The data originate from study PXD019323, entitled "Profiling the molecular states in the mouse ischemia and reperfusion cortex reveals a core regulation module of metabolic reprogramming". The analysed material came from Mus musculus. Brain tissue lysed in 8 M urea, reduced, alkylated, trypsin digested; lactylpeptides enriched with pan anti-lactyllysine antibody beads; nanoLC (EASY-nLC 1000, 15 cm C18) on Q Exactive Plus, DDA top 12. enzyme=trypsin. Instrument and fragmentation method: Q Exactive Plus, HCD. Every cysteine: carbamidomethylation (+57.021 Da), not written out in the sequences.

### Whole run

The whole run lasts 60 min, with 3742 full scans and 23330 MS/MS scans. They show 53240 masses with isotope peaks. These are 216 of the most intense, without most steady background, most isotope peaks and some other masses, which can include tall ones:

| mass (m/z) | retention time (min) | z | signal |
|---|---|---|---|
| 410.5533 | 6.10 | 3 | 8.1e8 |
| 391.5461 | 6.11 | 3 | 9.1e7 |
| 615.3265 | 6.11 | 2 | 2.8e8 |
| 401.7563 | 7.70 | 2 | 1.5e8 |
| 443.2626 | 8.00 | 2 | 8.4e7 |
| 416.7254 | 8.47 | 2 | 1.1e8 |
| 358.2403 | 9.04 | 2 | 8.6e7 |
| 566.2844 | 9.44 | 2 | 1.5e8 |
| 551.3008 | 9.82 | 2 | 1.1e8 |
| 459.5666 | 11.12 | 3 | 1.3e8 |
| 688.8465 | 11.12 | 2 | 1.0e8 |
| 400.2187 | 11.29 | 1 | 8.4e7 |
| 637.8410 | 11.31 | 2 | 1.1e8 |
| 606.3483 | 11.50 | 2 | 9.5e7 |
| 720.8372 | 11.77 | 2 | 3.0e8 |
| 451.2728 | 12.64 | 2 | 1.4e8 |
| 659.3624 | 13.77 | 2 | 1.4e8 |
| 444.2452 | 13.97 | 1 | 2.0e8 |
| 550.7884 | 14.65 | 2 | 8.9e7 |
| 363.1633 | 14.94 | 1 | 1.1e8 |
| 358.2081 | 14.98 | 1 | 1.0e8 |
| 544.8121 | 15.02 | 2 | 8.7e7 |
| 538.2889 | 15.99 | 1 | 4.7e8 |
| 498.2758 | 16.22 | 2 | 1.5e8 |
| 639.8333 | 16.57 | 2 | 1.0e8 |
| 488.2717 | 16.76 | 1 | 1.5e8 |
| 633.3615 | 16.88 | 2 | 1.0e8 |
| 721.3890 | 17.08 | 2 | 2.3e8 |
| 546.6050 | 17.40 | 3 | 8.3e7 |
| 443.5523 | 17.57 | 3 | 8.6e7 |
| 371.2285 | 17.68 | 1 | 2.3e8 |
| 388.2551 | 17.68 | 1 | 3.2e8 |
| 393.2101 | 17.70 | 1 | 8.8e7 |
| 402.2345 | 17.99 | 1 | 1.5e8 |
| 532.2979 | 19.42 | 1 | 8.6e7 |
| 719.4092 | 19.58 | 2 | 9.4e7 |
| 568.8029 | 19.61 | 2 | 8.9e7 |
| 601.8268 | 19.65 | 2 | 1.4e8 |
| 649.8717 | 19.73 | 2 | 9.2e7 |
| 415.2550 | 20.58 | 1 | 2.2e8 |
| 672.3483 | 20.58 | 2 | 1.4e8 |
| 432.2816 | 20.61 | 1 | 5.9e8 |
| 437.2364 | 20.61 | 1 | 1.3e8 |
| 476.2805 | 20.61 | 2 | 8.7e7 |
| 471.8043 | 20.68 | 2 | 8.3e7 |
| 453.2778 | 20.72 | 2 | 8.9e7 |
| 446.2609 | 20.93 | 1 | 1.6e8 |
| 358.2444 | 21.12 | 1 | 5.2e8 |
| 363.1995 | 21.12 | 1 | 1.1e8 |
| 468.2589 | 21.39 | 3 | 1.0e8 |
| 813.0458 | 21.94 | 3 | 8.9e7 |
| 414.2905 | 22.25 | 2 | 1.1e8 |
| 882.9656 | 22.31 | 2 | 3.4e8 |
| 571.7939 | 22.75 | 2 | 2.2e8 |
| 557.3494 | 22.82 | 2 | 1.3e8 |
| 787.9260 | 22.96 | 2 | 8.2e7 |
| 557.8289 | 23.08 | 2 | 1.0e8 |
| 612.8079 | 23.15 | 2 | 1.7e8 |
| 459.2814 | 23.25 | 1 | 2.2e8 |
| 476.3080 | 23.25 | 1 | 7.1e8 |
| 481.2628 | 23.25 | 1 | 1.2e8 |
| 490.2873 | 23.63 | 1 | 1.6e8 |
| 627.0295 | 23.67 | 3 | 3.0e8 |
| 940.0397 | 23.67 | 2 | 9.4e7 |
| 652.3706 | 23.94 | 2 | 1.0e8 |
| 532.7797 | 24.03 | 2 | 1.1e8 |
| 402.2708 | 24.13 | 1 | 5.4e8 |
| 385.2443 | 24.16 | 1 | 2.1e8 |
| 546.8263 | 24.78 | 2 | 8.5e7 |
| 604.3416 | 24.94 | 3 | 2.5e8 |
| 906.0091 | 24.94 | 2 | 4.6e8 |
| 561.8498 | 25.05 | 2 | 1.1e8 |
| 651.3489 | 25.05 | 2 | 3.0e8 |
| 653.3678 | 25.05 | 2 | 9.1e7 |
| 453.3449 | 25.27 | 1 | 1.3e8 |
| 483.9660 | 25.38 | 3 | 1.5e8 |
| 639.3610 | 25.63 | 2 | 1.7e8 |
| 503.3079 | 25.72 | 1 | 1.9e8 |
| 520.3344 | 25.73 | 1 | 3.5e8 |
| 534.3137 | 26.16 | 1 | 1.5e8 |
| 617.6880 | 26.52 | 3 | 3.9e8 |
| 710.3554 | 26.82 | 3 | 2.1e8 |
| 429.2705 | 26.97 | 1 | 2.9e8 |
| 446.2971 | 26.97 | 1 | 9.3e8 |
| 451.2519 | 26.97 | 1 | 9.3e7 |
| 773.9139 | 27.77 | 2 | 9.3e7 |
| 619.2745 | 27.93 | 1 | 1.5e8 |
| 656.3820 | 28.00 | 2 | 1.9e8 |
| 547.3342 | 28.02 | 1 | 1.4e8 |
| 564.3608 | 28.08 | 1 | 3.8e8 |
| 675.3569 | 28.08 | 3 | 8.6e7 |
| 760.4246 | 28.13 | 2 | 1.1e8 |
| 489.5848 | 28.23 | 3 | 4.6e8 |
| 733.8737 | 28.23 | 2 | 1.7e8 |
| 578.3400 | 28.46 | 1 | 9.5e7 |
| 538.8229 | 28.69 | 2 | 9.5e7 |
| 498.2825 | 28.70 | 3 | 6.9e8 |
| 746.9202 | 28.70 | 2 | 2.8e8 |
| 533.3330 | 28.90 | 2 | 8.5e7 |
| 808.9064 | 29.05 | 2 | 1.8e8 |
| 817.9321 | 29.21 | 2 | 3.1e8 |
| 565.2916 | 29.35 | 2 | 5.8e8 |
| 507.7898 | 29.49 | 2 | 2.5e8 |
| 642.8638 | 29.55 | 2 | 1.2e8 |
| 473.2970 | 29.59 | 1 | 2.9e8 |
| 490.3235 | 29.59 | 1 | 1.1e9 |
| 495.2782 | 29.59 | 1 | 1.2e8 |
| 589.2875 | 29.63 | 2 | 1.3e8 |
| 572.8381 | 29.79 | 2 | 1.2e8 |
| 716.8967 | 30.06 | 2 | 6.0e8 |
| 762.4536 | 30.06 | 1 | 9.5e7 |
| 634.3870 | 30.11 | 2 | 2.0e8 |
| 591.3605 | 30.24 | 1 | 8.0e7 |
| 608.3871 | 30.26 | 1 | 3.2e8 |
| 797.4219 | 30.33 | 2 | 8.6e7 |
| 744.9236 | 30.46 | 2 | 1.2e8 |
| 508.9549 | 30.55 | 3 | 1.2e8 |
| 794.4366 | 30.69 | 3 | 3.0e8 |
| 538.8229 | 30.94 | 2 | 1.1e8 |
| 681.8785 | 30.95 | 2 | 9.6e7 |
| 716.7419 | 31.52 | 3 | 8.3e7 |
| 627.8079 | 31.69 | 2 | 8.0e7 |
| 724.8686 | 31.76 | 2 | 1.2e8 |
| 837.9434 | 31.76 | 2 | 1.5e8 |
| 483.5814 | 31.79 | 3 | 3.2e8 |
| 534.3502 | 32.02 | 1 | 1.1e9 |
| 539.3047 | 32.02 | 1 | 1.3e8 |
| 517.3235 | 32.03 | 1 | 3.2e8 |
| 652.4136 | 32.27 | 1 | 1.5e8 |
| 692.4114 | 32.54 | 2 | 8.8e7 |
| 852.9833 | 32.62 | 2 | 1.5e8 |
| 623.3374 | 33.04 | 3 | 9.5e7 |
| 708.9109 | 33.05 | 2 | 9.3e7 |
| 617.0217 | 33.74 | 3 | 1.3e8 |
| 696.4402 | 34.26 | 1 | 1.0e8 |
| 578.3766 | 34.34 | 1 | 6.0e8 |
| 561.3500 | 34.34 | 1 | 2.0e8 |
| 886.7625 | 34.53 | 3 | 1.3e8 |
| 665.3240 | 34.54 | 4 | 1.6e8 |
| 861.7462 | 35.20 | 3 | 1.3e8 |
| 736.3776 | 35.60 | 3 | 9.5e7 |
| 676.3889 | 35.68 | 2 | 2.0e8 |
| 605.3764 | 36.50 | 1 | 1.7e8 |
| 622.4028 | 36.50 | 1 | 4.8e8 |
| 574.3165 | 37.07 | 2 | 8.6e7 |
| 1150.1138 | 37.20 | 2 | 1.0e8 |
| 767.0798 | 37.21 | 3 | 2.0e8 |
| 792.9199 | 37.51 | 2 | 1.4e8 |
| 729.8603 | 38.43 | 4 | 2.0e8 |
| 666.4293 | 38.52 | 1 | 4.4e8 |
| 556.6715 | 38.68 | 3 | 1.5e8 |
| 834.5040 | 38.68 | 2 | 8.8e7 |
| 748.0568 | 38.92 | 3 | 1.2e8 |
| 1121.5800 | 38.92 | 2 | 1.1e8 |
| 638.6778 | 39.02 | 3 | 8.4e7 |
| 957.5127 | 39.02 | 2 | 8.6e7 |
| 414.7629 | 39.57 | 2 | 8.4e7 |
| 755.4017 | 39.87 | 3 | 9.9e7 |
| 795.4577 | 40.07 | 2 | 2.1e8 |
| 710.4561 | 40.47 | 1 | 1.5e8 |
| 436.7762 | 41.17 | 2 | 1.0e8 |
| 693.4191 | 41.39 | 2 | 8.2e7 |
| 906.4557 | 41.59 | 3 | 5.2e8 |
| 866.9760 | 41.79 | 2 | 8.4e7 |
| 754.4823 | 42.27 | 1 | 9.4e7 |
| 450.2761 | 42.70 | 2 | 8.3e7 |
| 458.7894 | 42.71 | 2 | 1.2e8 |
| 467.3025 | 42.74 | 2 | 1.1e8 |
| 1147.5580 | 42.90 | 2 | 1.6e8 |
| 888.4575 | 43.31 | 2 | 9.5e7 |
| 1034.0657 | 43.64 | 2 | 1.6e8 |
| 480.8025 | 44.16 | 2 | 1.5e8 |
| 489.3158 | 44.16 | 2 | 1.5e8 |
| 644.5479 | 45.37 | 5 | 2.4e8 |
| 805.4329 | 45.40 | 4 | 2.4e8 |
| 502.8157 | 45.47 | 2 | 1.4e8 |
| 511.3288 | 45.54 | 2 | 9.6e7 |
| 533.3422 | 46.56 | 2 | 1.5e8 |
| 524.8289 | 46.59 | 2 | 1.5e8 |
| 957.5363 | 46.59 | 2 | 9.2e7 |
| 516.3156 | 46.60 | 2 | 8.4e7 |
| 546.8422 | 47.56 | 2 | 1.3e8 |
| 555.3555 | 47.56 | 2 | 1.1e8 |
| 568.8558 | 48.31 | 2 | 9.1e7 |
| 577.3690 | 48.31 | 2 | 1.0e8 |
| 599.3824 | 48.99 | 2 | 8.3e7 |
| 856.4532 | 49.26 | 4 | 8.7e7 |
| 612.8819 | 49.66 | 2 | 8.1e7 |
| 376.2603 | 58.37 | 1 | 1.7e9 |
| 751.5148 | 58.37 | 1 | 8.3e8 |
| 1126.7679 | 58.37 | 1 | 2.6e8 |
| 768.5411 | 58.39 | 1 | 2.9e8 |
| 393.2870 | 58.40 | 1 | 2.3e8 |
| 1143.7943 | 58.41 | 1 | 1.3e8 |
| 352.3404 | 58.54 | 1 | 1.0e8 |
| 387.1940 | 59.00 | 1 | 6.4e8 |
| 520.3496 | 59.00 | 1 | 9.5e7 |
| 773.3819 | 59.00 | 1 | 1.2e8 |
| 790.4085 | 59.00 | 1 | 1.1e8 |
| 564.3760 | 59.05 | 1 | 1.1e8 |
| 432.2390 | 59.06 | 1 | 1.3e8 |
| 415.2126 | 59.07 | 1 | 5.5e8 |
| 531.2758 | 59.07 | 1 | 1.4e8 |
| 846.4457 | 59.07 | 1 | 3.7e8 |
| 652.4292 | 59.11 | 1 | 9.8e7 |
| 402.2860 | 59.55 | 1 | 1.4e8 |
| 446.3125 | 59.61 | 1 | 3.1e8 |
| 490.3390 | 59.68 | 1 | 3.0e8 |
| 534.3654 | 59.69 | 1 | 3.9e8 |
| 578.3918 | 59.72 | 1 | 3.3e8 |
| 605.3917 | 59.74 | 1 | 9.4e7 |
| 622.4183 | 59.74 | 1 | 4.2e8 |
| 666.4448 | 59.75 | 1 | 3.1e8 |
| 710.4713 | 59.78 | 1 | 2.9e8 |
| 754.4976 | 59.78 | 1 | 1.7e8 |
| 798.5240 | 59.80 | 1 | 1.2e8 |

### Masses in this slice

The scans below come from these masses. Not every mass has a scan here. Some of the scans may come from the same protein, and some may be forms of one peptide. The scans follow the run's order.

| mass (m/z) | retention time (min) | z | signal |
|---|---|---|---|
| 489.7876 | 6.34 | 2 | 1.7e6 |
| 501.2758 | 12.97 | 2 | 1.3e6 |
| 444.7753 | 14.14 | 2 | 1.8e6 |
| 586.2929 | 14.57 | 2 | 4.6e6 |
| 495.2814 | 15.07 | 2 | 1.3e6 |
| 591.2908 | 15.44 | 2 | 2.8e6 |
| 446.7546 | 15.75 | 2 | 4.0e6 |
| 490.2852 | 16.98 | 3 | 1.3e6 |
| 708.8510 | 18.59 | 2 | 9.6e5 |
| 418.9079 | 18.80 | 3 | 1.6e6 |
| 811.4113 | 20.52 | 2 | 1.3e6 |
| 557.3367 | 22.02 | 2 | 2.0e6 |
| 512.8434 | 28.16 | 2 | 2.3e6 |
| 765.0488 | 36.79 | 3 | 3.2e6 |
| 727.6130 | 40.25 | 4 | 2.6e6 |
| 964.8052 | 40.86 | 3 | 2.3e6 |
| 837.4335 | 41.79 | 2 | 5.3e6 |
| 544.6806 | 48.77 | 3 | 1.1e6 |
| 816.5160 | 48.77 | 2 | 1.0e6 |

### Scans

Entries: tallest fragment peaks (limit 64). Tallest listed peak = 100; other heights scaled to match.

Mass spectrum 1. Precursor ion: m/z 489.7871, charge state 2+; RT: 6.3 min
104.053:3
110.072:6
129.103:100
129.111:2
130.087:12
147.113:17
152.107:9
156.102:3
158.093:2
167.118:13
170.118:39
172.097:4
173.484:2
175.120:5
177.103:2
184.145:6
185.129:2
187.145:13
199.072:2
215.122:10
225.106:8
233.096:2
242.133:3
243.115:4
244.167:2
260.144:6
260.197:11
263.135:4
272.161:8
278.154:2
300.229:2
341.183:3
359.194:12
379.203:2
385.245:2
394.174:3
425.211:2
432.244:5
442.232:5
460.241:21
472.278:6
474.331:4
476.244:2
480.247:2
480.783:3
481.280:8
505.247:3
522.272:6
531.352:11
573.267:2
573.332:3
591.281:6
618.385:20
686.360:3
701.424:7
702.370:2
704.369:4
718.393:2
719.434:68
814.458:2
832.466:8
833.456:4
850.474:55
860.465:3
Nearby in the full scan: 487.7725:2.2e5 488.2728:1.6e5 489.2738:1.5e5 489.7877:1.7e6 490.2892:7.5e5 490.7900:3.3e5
Explained peaks: y1 +K 147.113 | y2 +I 260.197 | y3 +K[+86.0368] 474.331 | y4 +G 531.352 | y5 +S 618.385 | y6 +T 719.434 | y7 +M 850.474 | b2 +KM 260.144 | b5 +TSG 505.247 | b7 +K[+86.0368]I 832.466 | y1-H2O 129.103 | y1-NH3 130.087 | y6-H2O 701.424 | b2-H2O 242.133 | b2-NH3 243.115 | b7-H2O 814.458 | p-H2O^2+ 480.783 | p-NH3^2+ 481.280 | int MT 233.096 | int GK[+86.0368]-CO 244.167 | int GK[+86.0368] 272.161 | int SGK[+86.0368]-H2O 341.183 | int SGK[+86.0368] 359.194 | int GK[+86.0368]I 385.245 | int TSGK[+86.0368] 460.241 | int SGK[+86.0368]I 472.278 | immonium M 104.053
Peptide call: KMTSGK[+86.0368]IK, 90%
From: Protein disulfide-isomerase A3 (Pdia3, P27773)

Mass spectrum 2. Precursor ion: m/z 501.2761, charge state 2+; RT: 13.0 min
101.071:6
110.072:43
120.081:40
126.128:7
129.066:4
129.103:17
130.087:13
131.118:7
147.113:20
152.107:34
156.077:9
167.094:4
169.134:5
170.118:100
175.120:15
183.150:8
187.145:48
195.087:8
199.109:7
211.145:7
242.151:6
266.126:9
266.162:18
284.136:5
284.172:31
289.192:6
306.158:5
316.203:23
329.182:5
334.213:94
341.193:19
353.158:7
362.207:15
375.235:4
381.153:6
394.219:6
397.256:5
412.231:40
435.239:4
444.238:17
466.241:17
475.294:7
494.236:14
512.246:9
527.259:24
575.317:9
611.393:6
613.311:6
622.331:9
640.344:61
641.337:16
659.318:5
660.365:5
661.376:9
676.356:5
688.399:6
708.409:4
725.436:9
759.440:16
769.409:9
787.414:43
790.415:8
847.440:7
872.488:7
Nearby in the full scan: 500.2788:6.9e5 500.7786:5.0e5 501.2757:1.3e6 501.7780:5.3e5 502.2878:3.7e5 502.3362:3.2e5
Explained peaks: y1 +K 147.113 | y2 +H 284.172 | y3 +G 341.193 | y4 +A 412.231 | y5 +D 527.259 | y6 +L 640.344 | y7 +F 787.414 | b2 +K[+86.0368]F 362.207 | b3 +L 475.294 | y1-H2O 129.103 | y1-NH3 130.087 | y2-H2O 266.162 | y4-H2O 394.219 | y6-H2O 622.331 | y7-H2O 769.409 | a1 187.145 | a2 334.213 | int AG-CO 101.071 | int AG 129.066 | int GH-CO 167.094 | int GH 195.087 | int AGH 266.126 | int DAGH 381.153 | immonium H 110.072 | immonium F 120.081
Peptide call: K[+86.0368]FLDAGHK, 90%
From: Protein disulfide-isomerase A3 (Pdia3, P27773)

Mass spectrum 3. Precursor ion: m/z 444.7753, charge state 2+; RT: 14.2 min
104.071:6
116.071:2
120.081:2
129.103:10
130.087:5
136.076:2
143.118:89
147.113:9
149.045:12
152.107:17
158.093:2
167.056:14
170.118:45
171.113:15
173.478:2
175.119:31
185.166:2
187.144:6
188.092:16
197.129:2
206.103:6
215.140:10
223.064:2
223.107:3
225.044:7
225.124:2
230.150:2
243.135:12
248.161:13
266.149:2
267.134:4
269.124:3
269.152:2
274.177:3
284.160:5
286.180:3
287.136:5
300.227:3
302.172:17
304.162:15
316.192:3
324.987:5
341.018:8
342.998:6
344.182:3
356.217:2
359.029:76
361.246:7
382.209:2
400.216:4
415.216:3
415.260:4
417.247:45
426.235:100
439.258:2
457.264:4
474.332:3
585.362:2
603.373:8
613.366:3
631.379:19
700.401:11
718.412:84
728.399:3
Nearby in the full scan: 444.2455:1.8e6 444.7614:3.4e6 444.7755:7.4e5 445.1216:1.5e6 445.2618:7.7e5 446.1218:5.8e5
Explained peaks: y1 +K 147.113 | y2 +T 248.161 | y3 +L 361.246 | y4 +I 474.332 | y5 +E 603.373 | b2 +AK[+86.0368] 286.180 | b3 +E 415.216 | y1-H2O 129.103 | y1-NH3 130.087 | y2-H2O 230.150 | y5-H2O 585.362 | b2-NH3 269.152
Peptide call: AK[+86.0368]EILTK, 30%; AK[+86.0368]ELLTK, 10%
Leucine and isoleucine cannot be told apart here.
From: Serine/threonine-protein phosphatase 2A catalytic subunit alpha isoform (Ppp2ca, P63330) (or a close relative), if the peptide is right

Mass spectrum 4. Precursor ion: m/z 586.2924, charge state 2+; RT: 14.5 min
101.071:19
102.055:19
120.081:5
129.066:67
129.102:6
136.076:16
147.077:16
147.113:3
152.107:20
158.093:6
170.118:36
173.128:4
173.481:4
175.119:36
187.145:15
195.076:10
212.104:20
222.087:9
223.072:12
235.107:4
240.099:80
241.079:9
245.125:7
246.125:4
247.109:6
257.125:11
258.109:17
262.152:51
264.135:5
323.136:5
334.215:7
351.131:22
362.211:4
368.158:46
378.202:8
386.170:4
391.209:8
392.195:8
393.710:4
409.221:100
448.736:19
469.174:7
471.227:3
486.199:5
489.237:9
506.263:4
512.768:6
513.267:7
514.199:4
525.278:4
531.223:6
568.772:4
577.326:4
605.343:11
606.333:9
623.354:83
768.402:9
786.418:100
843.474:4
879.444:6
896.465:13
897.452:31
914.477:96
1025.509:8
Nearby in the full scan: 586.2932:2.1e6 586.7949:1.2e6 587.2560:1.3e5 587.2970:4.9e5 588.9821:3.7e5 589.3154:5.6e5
Explained peaks: y1 +R 175.119 | y2 +S 262.152 | y3 +F 409.221 | y4 +K[+86.0368] 623.354 | y5 +Y 786.418 | y5^2+ 393.710 | y6 +Q 914.477 | b2 +EQ 258.109 | b3 +Q 386.170 | y1-NH3 158.093 | y2-NH3 245.125 | y3-H2O 391.209 | y3-NH3 392.195 | y4-H2O 605.343 | y5-H2O 768.402 | y6-H2O 896.465 | y6-NH3 897.452 | y6-H2O^2+ 448.736 | y7-NH3 1025.509 | y7-H2O^2+ 512.768 | b2-H2O 240.099 | b3-H2O 368.158 | b4-H2O 531.223 | a1 102.055 | int FS 235.107 | int QQ 257.125 | int K[+86.0368]F-CO 334.215 | int K[+86.0368]F 362.211 | int YK[+86.0368] 378.202 | int QYK[+86.0368] 506.263 | immonium Q 101.071 | immonium F 120.081 | immonium Y 136.076 | y7-H2O^2+ 13C 513.267
Peptide call: EQQYK[+86.0368]FSR, 90%
From: Receptor-type tyrosine-protein phosphatase zeta (Ptprz1, B9EKR1)

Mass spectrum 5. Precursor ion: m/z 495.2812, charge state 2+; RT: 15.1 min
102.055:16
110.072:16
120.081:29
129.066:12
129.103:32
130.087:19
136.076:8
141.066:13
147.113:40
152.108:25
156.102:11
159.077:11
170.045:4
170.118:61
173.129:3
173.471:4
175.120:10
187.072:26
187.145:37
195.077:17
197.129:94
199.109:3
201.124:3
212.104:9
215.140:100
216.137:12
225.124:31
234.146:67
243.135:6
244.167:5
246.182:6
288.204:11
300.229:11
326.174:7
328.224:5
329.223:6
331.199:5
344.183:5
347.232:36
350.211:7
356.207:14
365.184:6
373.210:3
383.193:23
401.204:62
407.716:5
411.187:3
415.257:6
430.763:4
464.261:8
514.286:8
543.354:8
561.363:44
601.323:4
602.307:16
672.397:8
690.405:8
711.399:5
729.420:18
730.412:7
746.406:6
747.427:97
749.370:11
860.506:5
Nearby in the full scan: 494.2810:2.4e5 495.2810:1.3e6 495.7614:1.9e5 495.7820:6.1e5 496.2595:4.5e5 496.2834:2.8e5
Explained peaks: y1 +K 147.113 | y2 +S 234.146 | y3 +L 347.232 | y4 +K[+86.0368] 561.363 | y5 +E 690.405 | y6 +G 747.427 | y7 +L 860.506 | y7^2+ 430.763 | b2 +EL 243.135 | y1-H2O 129.103 | y1-NH3 130.087 | y2-H2O 216.137 | y3-H2O 329.223 | y4-H2O 543.354 | y5-H2O 672.397 | y6-H2O 729.420 | b2-H2O 225.124 | b4-H2O 411.187 | a1 102.055 | a2 215.140 | int GE-CO 159.077 | int LS-CO 173.129 | int GE 187.072 | int LS 201.124 | int K[+86.0368]L-CO 300.229 | int EK[+86.0368]-H2O 326.174 | int K[+86.0368]L 328.224 | int EK[+86.0368] 344.183 | int GEK[+86.0368]-H2O 383.193 | int GEK[+86.0368] 401.204 | int K[+86.0368]LS 415.257 | int LGEK[+86.0368] 514.286
Peptide call: ELGEK[+86.0368]LSK, 90%
From: Protein disulfide-isomerase A3 (Pdia3, P27773)

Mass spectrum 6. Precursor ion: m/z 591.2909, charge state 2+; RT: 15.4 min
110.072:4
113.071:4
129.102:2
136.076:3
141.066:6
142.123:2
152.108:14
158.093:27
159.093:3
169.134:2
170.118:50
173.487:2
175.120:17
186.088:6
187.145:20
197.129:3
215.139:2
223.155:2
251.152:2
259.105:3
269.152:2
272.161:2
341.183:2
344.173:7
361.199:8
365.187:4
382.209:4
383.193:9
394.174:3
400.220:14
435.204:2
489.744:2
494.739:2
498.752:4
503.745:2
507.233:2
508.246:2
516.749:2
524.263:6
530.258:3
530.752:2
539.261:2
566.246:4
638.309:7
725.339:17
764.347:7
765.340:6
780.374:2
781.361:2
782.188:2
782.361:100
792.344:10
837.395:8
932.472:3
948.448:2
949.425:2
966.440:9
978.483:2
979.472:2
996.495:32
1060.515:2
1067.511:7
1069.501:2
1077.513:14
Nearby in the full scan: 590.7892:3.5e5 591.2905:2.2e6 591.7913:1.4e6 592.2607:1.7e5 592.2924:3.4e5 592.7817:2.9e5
Explained peaks: y1 +R 175.120 | y2 +W 361.199 | y3 +Y 524.263 | y4 +N 638.309 | y5 +S 725.339 | y6 +G 782.361 | y7 +K[+86.0368] 996.495 | y7^2+ 498.752 | b2 +NA 186.088 | b3 +K[+86.0368] 400.220 | y2-NH3 344.173 | y3-NH3 507.233 | y6-H2O 764.347 | y6-NH3 765.340 | y7-H2O 978.483 | y7-NH3 979.472 | y7-H2O^2+ 489.744 | b3-H2O 382.209 | b3-NH3 383.193 | a2 158.093 | int GSN 259.105 | int K[+86.0368]G 272.161 | immonium Y 136.076 | immonium W 159.093
Peptide call: NAK[+86.0368]GSNYWR, 90%
From: Protein disulfide-isomerase A3 (Pdia3, P27773)

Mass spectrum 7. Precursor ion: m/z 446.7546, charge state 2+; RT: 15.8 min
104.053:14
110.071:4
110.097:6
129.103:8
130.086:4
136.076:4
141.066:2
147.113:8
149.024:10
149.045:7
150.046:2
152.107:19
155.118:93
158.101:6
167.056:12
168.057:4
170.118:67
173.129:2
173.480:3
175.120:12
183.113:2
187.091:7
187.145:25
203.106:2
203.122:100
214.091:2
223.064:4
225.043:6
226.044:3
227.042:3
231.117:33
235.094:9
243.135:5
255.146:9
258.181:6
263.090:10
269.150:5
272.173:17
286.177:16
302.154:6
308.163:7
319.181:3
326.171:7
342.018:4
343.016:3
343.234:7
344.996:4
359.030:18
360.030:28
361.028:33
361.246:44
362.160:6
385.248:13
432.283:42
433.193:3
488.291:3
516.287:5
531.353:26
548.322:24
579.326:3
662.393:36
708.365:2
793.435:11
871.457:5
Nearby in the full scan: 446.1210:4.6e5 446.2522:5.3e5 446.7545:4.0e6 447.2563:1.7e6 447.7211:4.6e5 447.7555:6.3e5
Explained peaks: y1 +K 147.113 | y2 +K[+86.0368] 361.246 | y3 +A 432.283 | y4 +V 531.353 | y5 +M 662.393 | y6 +M 793.435 | b2 +VM 231.117 | b3 +M 362.160 | y1-H2O 129.103 | y1-NH3 130.086 | y2-H2O 343.234 | a2 203.122 | int MVA 302.154 | int VAK[+86.0368] 385.248 | int MMVA 433.193 | int MVAK[+86.0368] 516.287 | immonium M 104.053
Peptide call: VMMVAK[+86.0368]K, 90%
From: Protein disulfide-isomerase A3 (Pdia3, P27773)

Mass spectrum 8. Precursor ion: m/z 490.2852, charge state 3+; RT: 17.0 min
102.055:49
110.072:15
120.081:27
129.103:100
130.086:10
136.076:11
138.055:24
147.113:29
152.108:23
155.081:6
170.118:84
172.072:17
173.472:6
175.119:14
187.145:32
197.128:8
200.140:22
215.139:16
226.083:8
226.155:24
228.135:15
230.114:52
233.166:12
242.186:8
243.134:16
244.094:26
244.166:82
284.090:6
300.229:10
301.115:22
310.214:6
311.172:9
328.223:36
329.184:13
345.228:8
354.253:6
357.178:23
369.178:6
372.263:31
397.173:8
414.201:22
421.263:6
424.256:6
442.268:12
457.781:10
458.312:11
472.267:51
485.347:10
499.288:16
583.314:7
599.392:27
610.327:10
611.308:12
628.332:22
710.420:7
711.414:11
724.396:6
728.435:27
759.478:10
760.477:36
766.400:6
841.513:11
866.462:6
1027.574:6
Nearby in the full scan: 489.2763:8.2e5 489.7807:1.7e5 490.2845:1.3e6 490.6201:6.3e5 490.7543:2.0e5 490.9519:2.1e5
Explained peaks: y1 +K 147.113 | y2 +P 244.166 | y3 +K 372.263 | y4 +I 485.347 | y5 +N 599.392 | y6 +E 728.435 | y7 +L 841.513 | y7^2+ 421.263 | y9 +GE 1027.574 | b2 +LK[+86.0368] 328.223 | b3 +N 442.268 | b4 +G 499.288 | b5 +E 628.332 | y1-H2O 129.103 | y1-NH3 130.086 | y2-H2O 226.155 | y3-H2O 354.253 | y6-H2O 710.420 | y6-NH3 711.414 | b2-H2O 310.214 | b3-H2O 424.256 | b5-H2O 610.327 | b5-NH3 611.308 | b6-NH3 724.396 | a2 300.229 | int NGE 301.115 | int LEN 357.178 | int NGEL 414.201 | immonium E 102.055
Peptide call: LK[+86.0368]NGELENIKPK, 50%
From: Platelet-activating factor acetylhydrolase IB subunit alpha2 (Pafah1b2, Q61206), if the peptide is right

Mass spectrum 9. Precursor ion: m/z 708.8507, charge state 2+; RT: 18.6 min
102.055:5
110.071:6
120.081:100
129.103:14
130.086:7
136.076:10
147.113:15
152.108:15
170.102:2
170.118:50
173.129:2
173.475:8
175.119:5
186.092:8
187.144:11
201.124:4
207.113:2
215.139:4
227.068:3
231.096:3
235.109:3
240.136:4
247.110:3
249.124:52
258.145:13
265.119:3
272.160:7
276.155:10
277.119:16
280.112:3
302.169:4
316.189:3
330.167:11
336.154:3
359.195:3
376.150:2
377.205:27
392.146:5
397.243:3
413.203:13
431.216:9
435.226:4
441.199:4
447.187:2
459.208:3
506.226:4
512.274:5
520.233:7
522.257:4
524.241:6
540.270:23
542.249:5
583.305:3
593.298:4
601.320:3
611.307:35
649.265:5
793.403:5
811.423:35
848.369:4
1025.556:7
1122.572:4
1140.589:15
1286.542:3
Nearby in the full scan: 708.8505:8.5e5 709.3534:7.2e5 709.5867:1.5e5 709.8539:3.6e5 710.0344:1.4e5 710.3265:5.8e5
Explained peaks: y1 +K 147.113 | y2 +E 276.155 | y3 +T 377.205 | y4 +Y 540.270 | y5 +A 611.307 | y7 +TV 811.423 | y8 +K[+86.0368] 1025.556 | y9 +D 1140.589 | b2 +FE 277.119 | b3 +D 392.146 | y1-H2O 129.103 | y1-NH3 130.086 | y2-H2O 258.145 | y3-H2O 359.195 | y4-H2O 522.257 | y5-H2O 593.298 | y7-H2O 793.403 | y9-H2O 1122.572 | a2 249.124 | int TV-CO 173.129 | int TV 201.124 | int AY-CO 207.113 | int TE 231.096 | int AY 235.109 | int YT-H2O 247.110 | int YT 265.119 | int TVA 272.160 | int K[+86.0368]T 316.189 | int DK[+86.0368] 330.167 | int AYT 336.154 | int DK[+86.0368]T-H2O 413.203 | int DK[+86.0368]T 431.216 | int TVAY 435.226 | int EDK[+86.0368]-H2O 441.199 | int EDK[+86.0368] 459.208 | immonium E 102.055 | immonium F 120.081 | immonium Y 136.076
Peptide call: FEDK[+86.0368]TVAYTEK, 90%
From: Protein disulfide-isomerase A3 (Pdia3, P27773)

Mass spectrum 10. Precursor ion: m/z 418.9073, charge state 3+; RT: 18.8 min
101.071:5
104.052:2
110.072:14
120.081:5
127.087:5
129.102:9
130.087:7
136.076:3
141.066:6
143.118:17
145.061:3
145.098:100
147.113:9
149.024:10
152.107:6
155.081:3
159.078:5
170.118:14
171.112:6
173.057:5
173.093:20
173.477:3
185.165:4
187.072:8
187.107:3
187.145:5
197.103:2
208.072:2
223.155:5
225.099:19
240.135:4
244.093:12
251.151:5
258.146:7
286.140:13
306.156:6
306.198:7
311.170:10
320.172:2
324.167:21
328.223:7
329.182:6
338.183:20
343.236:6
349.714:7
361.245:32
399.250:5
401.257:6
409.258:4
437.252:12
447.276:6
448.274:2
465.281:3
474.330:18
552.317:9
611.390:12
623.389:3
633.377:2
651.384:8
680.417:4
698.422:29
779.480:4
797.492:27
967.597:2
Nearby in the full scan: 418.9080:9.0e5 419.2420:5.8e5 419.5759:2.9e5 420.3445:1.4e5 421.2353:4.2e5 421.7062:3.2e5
Explained peaks: y1 +K 147.113 | y2 +K[+86.0368] 361.245 | y3 +L 474.330 | y4 +H 611.390 | y4^2+ 306.198 | y5 +S 698.422 | y5^2+ 349.714 | y6 +V 797.492 | y6^2+ 399.250 | y8 +GI 967.597 | b2 +TA 173.093 | y1-H2O 129.102 | y1-NH3 130.087 | y2-H2O 343.236 | y5-H2O 680.417 | y6-H2O 779.480 | y7-NH3^2+ 447.276 | b2-H2O 155.081 | a2 145.098 | int GI-CO 143.118 | int DG-CO 145.061 | int AD-CO 159.078 | int GI 171.112 | int DG 173.057 | int AD 187.072 | int VS 187.107 | int SH-CO 197.103 | int HL-CO 223.155 | int SH 225.099 | int ADG 244.093 | int HL 251.151 | int DGI 286.140 | int VSH-H2O 306.156 | int SHL-H2O 320.172 | int VSH 324.167 | int LK[+86.0368] 328.223 | int SHL 338.183 | int IVSH 437.252 | int HLK[+86.0368] 465.281 | int SHLK[+86.0368] 552.317 | immonium H 110.072
Peptide call: TADGIVSHLK[+86.0368]K, 90%
From: Protein disulfide-isomerase A3 (Pdia3, P27773)

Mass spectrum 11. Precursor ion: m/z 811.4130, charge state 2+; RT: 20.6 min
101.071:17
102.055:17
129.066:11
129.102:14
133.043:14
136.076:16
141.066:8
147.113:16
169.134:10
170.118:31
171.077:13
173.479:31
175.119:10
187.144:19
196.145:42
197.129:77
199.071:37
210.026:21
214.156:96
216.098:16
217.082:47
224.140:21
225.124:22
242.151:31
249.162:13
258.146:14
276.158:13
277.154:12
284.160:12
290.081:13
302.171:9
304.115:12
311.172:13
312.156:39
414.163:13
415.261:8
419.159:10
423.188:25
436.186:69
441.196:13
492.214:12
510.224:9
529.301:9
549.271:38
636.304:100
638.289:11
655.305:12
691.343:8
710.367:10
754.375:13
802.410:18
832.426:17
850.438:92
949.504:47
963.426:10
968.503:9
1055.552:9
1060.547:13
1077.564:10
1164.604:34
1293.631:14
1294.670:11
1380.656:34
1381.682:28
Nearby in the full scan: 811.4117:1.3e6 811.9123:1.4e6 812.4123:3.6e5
Explained peaks: y1 +K 147.113 | y2 +E 276.158 | y3 +C 436.186 | y4 +L 549.271 | y5 +S 636.304 | y6 +K[+86.0368] 850.438 | y7 +V 949.504 | y8 +Q 1077.564 | y9 +S 1164.604 | y10 +E 1293.631 | y11 +S 1380.656 | b2 +QL 242.151 | y1-H2O 129.102 | y2-H2O 258.146 | y3-NH3 419.159 | y6-H2O 832.426 | y8-NH3 1060.547 | b2-H2O 224.140 | b2-NH3 225.124 | b3-H2O 311.172 | b3-NH3 312.156 | b4-NH3 441.196 | b6-H2O 655.305 | b7-H2O 754.375 | b8-H2O 968.503 | b9-H2O 1055.552 | a1 101.071 | a2 214.156 | p-H2O^2+ 802.410 | int SE-H2O 199.071 | int SQ 216.098 | int SE 217.082 | int K[+86.0368]S-H2O 284.160 | int CE 290.081 | int K[+86.0368]S 302.171 | int SES 304.115 | int SQVK[+86.0368] 529.301 | immonium E 102.055 | immonium C(cam) 133.043
Peptide call: QLSESQVK[+86.0368]SLCEK, 90%
From: Serine/threonine-protein phosphatase 2A catalytic subunit alpha isoform (Ppp2ca, P63330)

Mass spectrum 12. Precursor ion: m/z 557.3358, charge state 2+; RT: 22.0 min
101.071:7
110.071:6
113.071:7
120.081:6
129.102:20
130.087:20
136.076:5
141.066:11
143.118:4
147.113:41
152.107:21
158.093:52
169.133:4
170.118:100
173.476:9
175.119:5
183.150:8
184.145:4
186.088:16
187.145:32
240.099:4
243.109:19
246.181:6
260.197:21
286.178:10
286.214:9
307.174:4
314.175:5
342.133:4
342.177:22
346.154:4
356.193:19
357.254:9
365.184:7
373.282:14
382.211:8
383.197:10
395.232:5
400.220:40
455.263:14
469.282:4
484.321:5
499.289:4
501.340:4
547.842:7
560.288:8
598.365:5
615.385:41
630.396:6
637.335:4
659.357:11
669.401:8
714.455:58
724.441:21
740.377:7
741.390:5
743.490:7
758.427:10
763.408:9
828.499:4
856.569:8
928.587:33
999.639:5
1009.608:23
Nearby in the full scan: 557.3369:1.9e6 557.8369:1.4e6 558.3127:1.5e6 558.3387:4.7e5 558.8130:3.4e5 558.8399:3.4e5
Explained peaks: y1 +K 147.113 | y2 +L 260.197 | y3 +L 373.282 | y4 +Q 501.340 | y5 +N 615.385 | y6 +V 714.455 | y7 +K[+86.0368] 928.587 | b2 +NA 186.088 | b3 +K[+86.0368] 400.220 | b4 +V 499.289 | b5^2+ +N 307.174 | b6 +Q 741.390 | y1-H2O 129.102 | y1-NH3 130.087 | b3-H2O 382.211 | b3-NH3 383.197 | a2 158.093 | int NQ 243.109 | int AK[+86.0368] 286.178 | int VNQ 342.177 | int NQL 356.193 | int VNQL 455.263 | immonium Q 101.071
Peptide call: NAK[+86.0368]VNQLLK, 90%
From: Platelet-activating factor acetylhydrolase IB subunit alpha2 (Pafah1b2, Q61206)

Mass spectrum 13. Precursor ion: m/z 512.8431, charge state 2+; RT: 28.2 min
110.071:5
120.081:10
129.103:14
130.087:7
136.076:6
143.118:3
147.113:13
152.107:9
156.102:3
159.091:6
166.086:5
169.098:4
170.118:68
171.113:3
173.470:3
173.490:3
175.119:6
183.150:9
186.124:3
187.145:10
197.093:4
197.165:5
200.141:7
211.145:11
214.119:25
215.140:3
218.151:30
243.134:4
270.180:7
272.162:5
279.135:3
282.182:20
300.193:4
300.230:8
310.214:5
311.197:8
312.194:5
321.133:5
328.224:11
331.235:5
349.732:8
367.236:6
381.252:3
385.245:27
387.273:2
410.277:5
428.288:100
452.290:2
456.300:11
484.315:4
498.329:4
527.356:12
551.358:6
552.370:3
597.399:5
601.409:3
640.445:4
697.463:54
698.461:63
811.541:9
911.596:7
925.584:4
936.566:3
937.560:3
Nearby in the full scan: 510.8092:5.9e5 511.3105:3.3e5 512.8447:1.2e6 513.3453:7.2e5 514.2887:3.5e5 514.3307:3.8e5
Explained peaks: y1 +K 147.113 | y2 +A 218.151 | y3 +L 331.235 | y4 +P 428.288 | y5 +V 527.356 | y6 +I 640.445 | y7 +G 697.463 | y8 +K[+86.0368] 911.596 | y8^2+ 456.300 | b2 +LK[+86.0368] 328.224 | b3 +G 385.245 | b4 +I 498.329 | b5 +V 597.399 | y1-H2O 129.103 | y1-NH3 130.087 | y2-H2O 200.141 | y4-H2O 410.277 | b2-H2O 310.214 | b2-NH3 311.197 | b3-H2O 367.236 | a2 300.230 | int GI-CO 143.118 | int GI 171.113 | int PL-CO 183.150 | int PL 211.145 | int GIV 270.180 | int K[+86.0368]G 272.162 | int PLA 282.182 | int VPLA 381.252 | int K[+86.0368]GIV 484.315
Peptide call: LK[+86.0368]GIVPLAK, 90%
From: Protein disulfide-isomerase A3 (Pdia3, P27773)

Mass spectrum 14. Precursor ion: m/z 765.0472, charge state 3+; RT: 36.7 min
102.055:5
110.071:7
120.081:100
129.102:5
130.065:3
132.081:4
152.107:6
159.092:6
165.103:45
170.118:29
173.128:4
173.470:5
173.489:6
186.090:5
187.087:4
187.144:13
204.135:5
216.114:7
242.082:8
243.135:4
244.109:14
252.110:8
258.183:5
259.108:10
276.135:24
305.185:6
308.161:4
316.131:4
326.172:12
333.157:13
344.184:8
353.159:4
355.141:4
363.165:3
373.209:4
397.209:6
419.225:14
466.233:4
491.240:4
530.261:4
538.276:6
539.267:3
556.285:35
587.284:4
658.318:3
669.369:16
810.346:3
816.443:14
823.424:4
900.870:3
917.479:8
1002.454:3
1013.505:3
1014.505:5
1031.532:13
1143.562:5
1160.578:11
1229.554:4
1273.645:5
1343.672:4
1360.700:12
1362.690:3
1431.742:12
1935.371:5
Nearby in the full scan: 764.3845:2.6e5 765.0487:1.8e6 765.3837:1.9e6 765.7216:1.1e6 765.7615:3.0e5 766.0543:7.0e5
Explained peaks: y2 +GK 204.135 | y3 +T 305.185 | y4 +N 419.225 | y5 +H 556.285 | y6 +I 669.369 | y7 +F 816.443 | y8 +T 917.479 | y9 +N 1031.532 | y10 +E 1160.578 | y11 +L 1273.645 | y12 +S 1360.700 | y13 +A 1431.742 | y14^2+ +K[+86.0368] 823.424 | b2 +FQ 276.135 | b3 +G 333.157 | y1-H2O 129.102 | y5-H2O 538.276 | y5-NH3 539.267 | y9-H2O 1013.505 | y9-NH3 1014.505 | y10-NH3 1143.562 | y12-NH3 1343.672 | b2-NH3 259.108 | b3-NH3 316.131 | b8-H2O 1002.454 | int GW-CO 216.114 | int LE 243.135 | int GW 244.109 | int HN 252.110 | int EK[+86.0368]-H2O 326.172 | int EK[+86.0368] 344.184 | int HNT 353.159 | int NTF 363.165 | int K[+86.0368]AS 373.209 | int WEK[+86.0368] 530.261 | int GWEK[+86.0368] 587.284 | immonium E 102.055 | immonium H 110.071 | immonium F 120.081 | immonium W 159.092
Peptide call: FQGWEK[+86.0368]ASLENTFIHNTGK, 90%
From: Receptor-type tyrosine-protein phosphatase zeta (Ptprz1, B9EKR1)

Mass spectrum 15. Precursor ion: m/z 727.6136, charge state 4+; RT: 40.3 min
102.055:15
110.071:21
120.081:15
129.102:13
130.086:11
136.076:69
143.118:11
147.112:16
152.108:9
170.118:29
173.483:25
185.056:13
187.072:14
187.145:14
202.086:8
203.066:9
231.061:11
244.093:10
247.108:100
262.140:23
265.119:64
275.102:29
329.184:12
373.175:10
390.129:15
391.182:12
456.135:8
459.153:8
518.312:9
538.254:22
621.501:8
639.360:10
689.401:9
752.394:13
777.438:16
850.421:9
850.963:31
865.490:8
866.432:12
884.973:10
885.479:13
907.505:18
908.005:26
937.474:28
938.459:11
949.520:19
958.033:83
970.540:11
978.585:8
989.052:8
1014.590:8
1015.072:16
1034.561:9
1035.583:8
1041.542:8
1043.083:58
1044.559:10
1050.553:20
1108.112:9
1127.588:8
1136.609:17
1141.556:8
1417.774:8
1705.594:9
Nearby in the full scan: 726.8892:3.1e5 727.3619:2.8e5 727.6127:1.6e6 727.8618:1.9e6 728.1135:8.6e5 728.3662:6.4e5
Explained peaks: y1 +K 147.112 | y2 +D 262.140 | y3 +E 391.182 | y4 +F 538.254 | y5 +K[+86.0368] 752.394 | y6 +N 866.432 | y7 +A 937.474 | y8 +L 1050.553 | y12^2+ 777.438 | y13^2+ +F 850.963 | y14^2+ +I 907.505 | y15^2+ +T 958.033 | y16^2+ +I 1014.590 | y17^2+ +G 1043.083 | y1-H2O 129.102 | y1-NH3 130.086 | y3-H2O 373.175 | y15-NH3^2+ 949.520 | y17-NH3^2+ 1034.561 | y19-NH3^2+ 1127.588 | b2-H2O 275.102 | b3-H2O 390.129 | a1 102.055 | a2 265.119 | int GE 187.072 | int DD-CO 203.066 | int DD 231.061 | int GEG 244.093 | int NK[+86.0368] 329.184 | int TIFR 518.312 | immonium H 110.071 | immonium F 120.081 | immonium Y 136.076 | y14^2+ 13C 908.005
Peptide call: EYDDNGEGITIFRPLHLANK[+86.0368]FEDK, 90%
From: Protein disulfide-isomerase A3 (Pdia3, P27773)

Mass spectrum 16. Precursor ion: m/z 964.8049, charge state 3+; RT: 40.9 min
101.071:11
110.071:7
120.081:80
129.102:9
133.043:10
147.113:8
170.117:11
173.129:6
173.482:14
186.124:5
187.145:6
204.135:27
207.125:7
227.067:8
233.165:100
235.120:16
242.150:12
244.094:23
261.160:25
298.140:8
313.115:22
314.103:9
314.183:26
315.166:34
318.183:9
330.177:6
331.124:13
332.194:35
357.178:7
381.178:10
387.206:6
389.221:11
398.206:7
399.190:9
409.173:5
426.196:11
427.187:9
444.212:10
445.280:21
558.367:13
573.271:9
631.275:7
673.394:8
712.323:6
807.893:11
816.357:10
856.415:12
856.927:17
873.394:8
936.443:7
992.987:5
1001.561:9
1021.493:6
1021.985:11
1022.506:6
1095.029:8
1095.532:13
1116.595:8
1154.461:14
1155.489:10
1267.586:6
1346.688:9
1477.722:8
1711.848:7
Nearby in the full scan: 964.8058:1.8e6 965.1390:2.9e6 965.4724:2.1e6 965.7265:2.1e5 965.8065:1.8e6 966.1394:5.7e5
Explained peaks: y1 +K 147.113 | y2 +G 204.135 | y3 +Q 332.194 | y4 +I 445.280 | y5 +L 558.367 | y6 +D 673.394 | y8 +NK[+86.0368] 1001.561 | y9 +D 1116.595 | y11 +TE 1346.688 | y12 +M 1477.722 | y13^2+ +H 807.893 | y14 +P 1711.848 | y14^2+ 856.415 | y15^2+ +C 936.443 | y16^2+ +L 992.987 | y17^2+ +G 1021.493 | y18^2+ +F 1095.029 | b2 +FI 261.160 | b3 +Q 389.221 | y1-H2O 129.102 | y2-H2O 186.124 | y3-H2O 314.183 | y3-NH3 315.166 | b5-H2O 573.271 | a2 233.165 | int PH-CO 207.125 | int PH 235.120 | int IQ 242.150 | int QD 244.094 | int QDS-H2O 313.115 | int IFG 318.183 | int QDS 331.124 | int IQD 357.178 | int DNK[+86.0368] 444.212 | immonium Q 101.071 | immonium H 110.071 | immonium F 120.081 | immonium C(cam) 133.043 | y18^2+ 13C 1095.532
Peptide call: FIQDSIFGLCPHMTEDNK[+86.0368]DLIQGK, 85%
From: Protein disulfide-isomerase A3 (Pdia3, P27773)

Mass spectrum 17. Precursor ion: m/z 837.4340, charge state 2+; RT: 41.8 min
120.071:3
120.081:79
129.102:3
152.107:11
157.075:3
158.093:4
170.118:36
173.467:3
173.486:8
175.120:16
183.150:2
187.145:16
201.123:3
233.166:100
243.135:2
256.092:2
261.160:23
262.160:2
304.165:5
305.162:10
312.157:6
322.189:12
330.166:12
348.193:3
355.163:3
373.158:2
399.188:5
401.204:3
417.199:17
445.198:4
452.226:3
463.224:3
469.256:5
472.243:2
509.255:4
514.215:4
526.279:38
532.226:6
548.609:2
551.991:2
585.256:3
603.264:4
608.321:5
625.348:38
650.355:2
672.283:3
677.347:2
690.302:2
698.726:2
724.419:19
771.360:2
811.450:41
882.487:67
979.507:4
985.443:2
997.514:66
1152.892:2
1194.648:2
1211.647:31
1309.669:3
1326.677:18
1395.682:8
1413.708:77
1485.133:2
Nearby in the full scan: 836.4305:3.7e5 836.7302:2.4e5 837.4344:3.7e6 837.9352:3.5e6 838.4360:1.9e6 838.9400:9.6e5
Explained peaks: y1 +R 175.120 | y2 +F 322.189 | y3 +F 469.256 | y4 +G 526.279 | y5 +V 625.348 | y6 +V 724.419 | y7 +S 811.450 | y8 +A 882.487 | y9 +D 997.514 | y10 +K[+86.0368] 1211.647 | y11 +D 1326.677 | y12 +S 1413.708 | b2 +FI 261.160 | b3 +S 348.193 | b4 +D 463.224 | b5 +K[+86.0368] 677.347 | y1-NH3 158.093 | y2-NH3 305.162 | y3-NH3 452.226 | y4-NH3 509.255 | y5-NH3 608.321 | y9-H2O 979.507 | a2 233.166 | int IS 201.123 | int VGF 304.165 | int DK[+86.0368] 330.166 | int SDK[+86.0368]-H2O 399.188 | int K[+86.0368]DA 401.204 | int SDK[+86.0368] 417.199 | int DK[+86.0368]D 445.198 | int SDK[+86.0368]D 532.226 | immonium F 120.081
Peptide call: FISDK[+86.0368]DASVVGFFR, 90%
From: Protein disulfide-isomerase A3 (Pdia3, P27773)

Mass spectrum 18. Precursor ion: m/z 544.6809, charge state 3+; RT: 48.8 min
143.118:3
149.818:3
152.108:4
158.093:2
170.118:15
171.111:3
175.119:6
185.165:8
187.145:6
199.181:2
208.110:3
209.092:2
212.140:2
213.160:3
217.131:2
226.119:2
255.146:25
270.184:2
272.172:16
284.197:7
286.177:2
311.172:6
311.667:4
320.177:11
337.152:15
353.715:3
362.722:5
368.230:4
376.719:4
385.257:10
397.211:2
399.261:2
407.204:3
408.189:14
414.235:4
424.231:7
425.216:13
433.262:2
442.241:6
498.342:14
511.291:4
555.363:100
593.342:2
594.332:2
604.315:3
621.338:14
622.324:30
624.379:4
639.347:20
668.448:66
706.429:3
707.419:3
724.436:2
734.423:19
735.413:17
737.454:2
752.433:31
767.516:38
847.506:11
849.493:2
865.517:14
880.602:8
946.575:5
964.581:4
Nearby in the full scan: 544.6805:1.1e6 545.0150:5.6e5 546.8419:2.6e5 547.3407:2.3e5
Explained peaks: y1 +R 175.119 | y2 +P 272.172 | y3 +L 385.257 | y4 +L 498.342 | y5 +G 555.363 | y6 +L 668.448 | y7 +V 767.516 | y8 +I 880.602 | b2 +QP 226.119 | b4 +QA 425.216 | b5 +K[+86.0368] 639.347 | b5^2+ 320.177 | b6 +I 752.433 | b6^2+ 376.719 | b7 +I 865.517 | b7^2+ 433.262 | b8 +V 964.581 | y1-NH3 158.093 | y2-NH3 255.146 | y3-NH3 368.230 | b2-H2O 208.110 | b2-NH3 209.092 | b3-NH3 337.152 | b4-H2O 407.204 | b4-NH3 408.189 | b5-H2O 621.338 | b5-NH3 622.324 | b5-H2O^2+ 311.172 | b5-NH3^2+ 311.667 | b6-H2O 734.423 | b6-NH3 735.413 | b7-H2O 847.506 | b8-H2O 946.575 | a6 724.436 | int LG-CO 143.118 | int LG 171.111 | int IV-CO 185.165 | int IV 213.160 | int VLG 270.184 | int LGL 284.197 | int AK[+86.0368] 286.177 | int AK[+86.0368]I 399.261 | int QAK[+86.0368] 414.235 | int PQAK[+86.0368] 511.291 | int PQAK[+86.0368]II 737.454
Peptide call: QPQAK[+86.0368]IIVLGLLPR, 90%
From: Platelet-activating factor acetylhydrolase IB subunit alpha2 (Pafah1b2, Q61206)

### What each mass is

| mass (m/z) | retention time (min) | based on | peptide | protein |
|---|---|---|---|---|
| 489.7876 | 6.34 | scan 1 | KMTSGK[+86.0368]IK | Pdia3 |
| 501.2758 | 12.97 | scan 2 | K[+86.0368]FLDAGHK | Pdia3 |
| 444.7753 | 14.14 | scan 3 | AK[+86.0368]EILTK (only a guess) | Ppp2ca (or a close relative), if the peptide is right |
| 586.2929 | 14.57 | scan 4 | EQQYK[+86.0368]FSR | Ptprz1 |
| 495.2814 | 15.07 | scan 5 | ELGEK[+86.0368]LSK | Pdia3 |
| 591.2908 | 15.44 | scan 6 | NAK[+86.0368]GSNYWR | Pdia3 |
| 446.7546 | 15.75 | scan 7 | VMMVAK[+86.0368]K | Pdia3 |
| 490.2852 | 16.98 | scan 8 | LK[+86.0368]NGELENIKPK (uncertain) | Pafah1b2, if the peptide is right |
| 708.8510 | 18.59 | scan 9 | FEDK[+86.0368]TVAYTEK | Pdia3 |
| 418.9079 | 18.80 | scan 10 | TADGIVSHLK[+86.0368]K | Pdia3 |
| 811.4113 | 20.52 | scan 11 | QLSESQVK[+86.0368]SLCEK | Ppp2ca |
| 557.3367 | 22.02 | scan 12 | NAK[+86.0368]VNQLLK | Pafah1b2 |
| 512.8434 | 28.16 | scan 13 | LK[+86.0368]GIVPLAK | Pdia3 |
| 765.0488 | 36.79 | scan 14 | FQGWEK[+86.0368]ASLENTFIHNTGK | Ptprz1 |
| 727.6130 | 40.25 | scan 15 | EYDDNGEGITIFRPLHLANK[+86.0368]FEDK | Pdia3 |
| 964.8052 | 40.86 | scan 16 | FIQDSIFGLCPHMTEDNK[+86.0368]DLIQGK | Pdia3 |
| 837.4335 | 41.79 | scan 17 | FISDK[+86.0368]DASVVGFFR | Pdia3 |
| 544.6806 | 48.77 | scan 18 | QPQAK[+86.0368]IIVLGLLPR | Pafah1b2 |
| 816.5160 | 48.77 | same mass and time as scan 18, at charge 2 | QPQAK[+86.0368]IIVLGLLPR | Pafah1b2 |

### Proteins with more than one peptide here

- Scans 1, 2, 5, 6, 7, 9, 10, 13, 15, 16 and 17: 11 peptides of Protein disulfide-isomerase A3 (Pdia3, P27773). These scans cover residues 74-82, 120-130, 148-161, 195-233, 235-258, 272-280, 283-296 and 418-425 of its 505 residues.
- Scans 4 and 14: 2 peptides of Receptor-type tyrosine-protein phosphatase zeta (Ptprz1, B9EKR1). These scans cover residues 82-100 and 287-294 of its 2312 residues.
- Scans 12 and 18: 2 peptides of Platelet-activating factor acetylhydrolase IB subunit alpha2 (Pafah1b2, Q61206). These scans cover residues 129-142 and 153-161 of its 229 residues. Scan 8 may belong here too.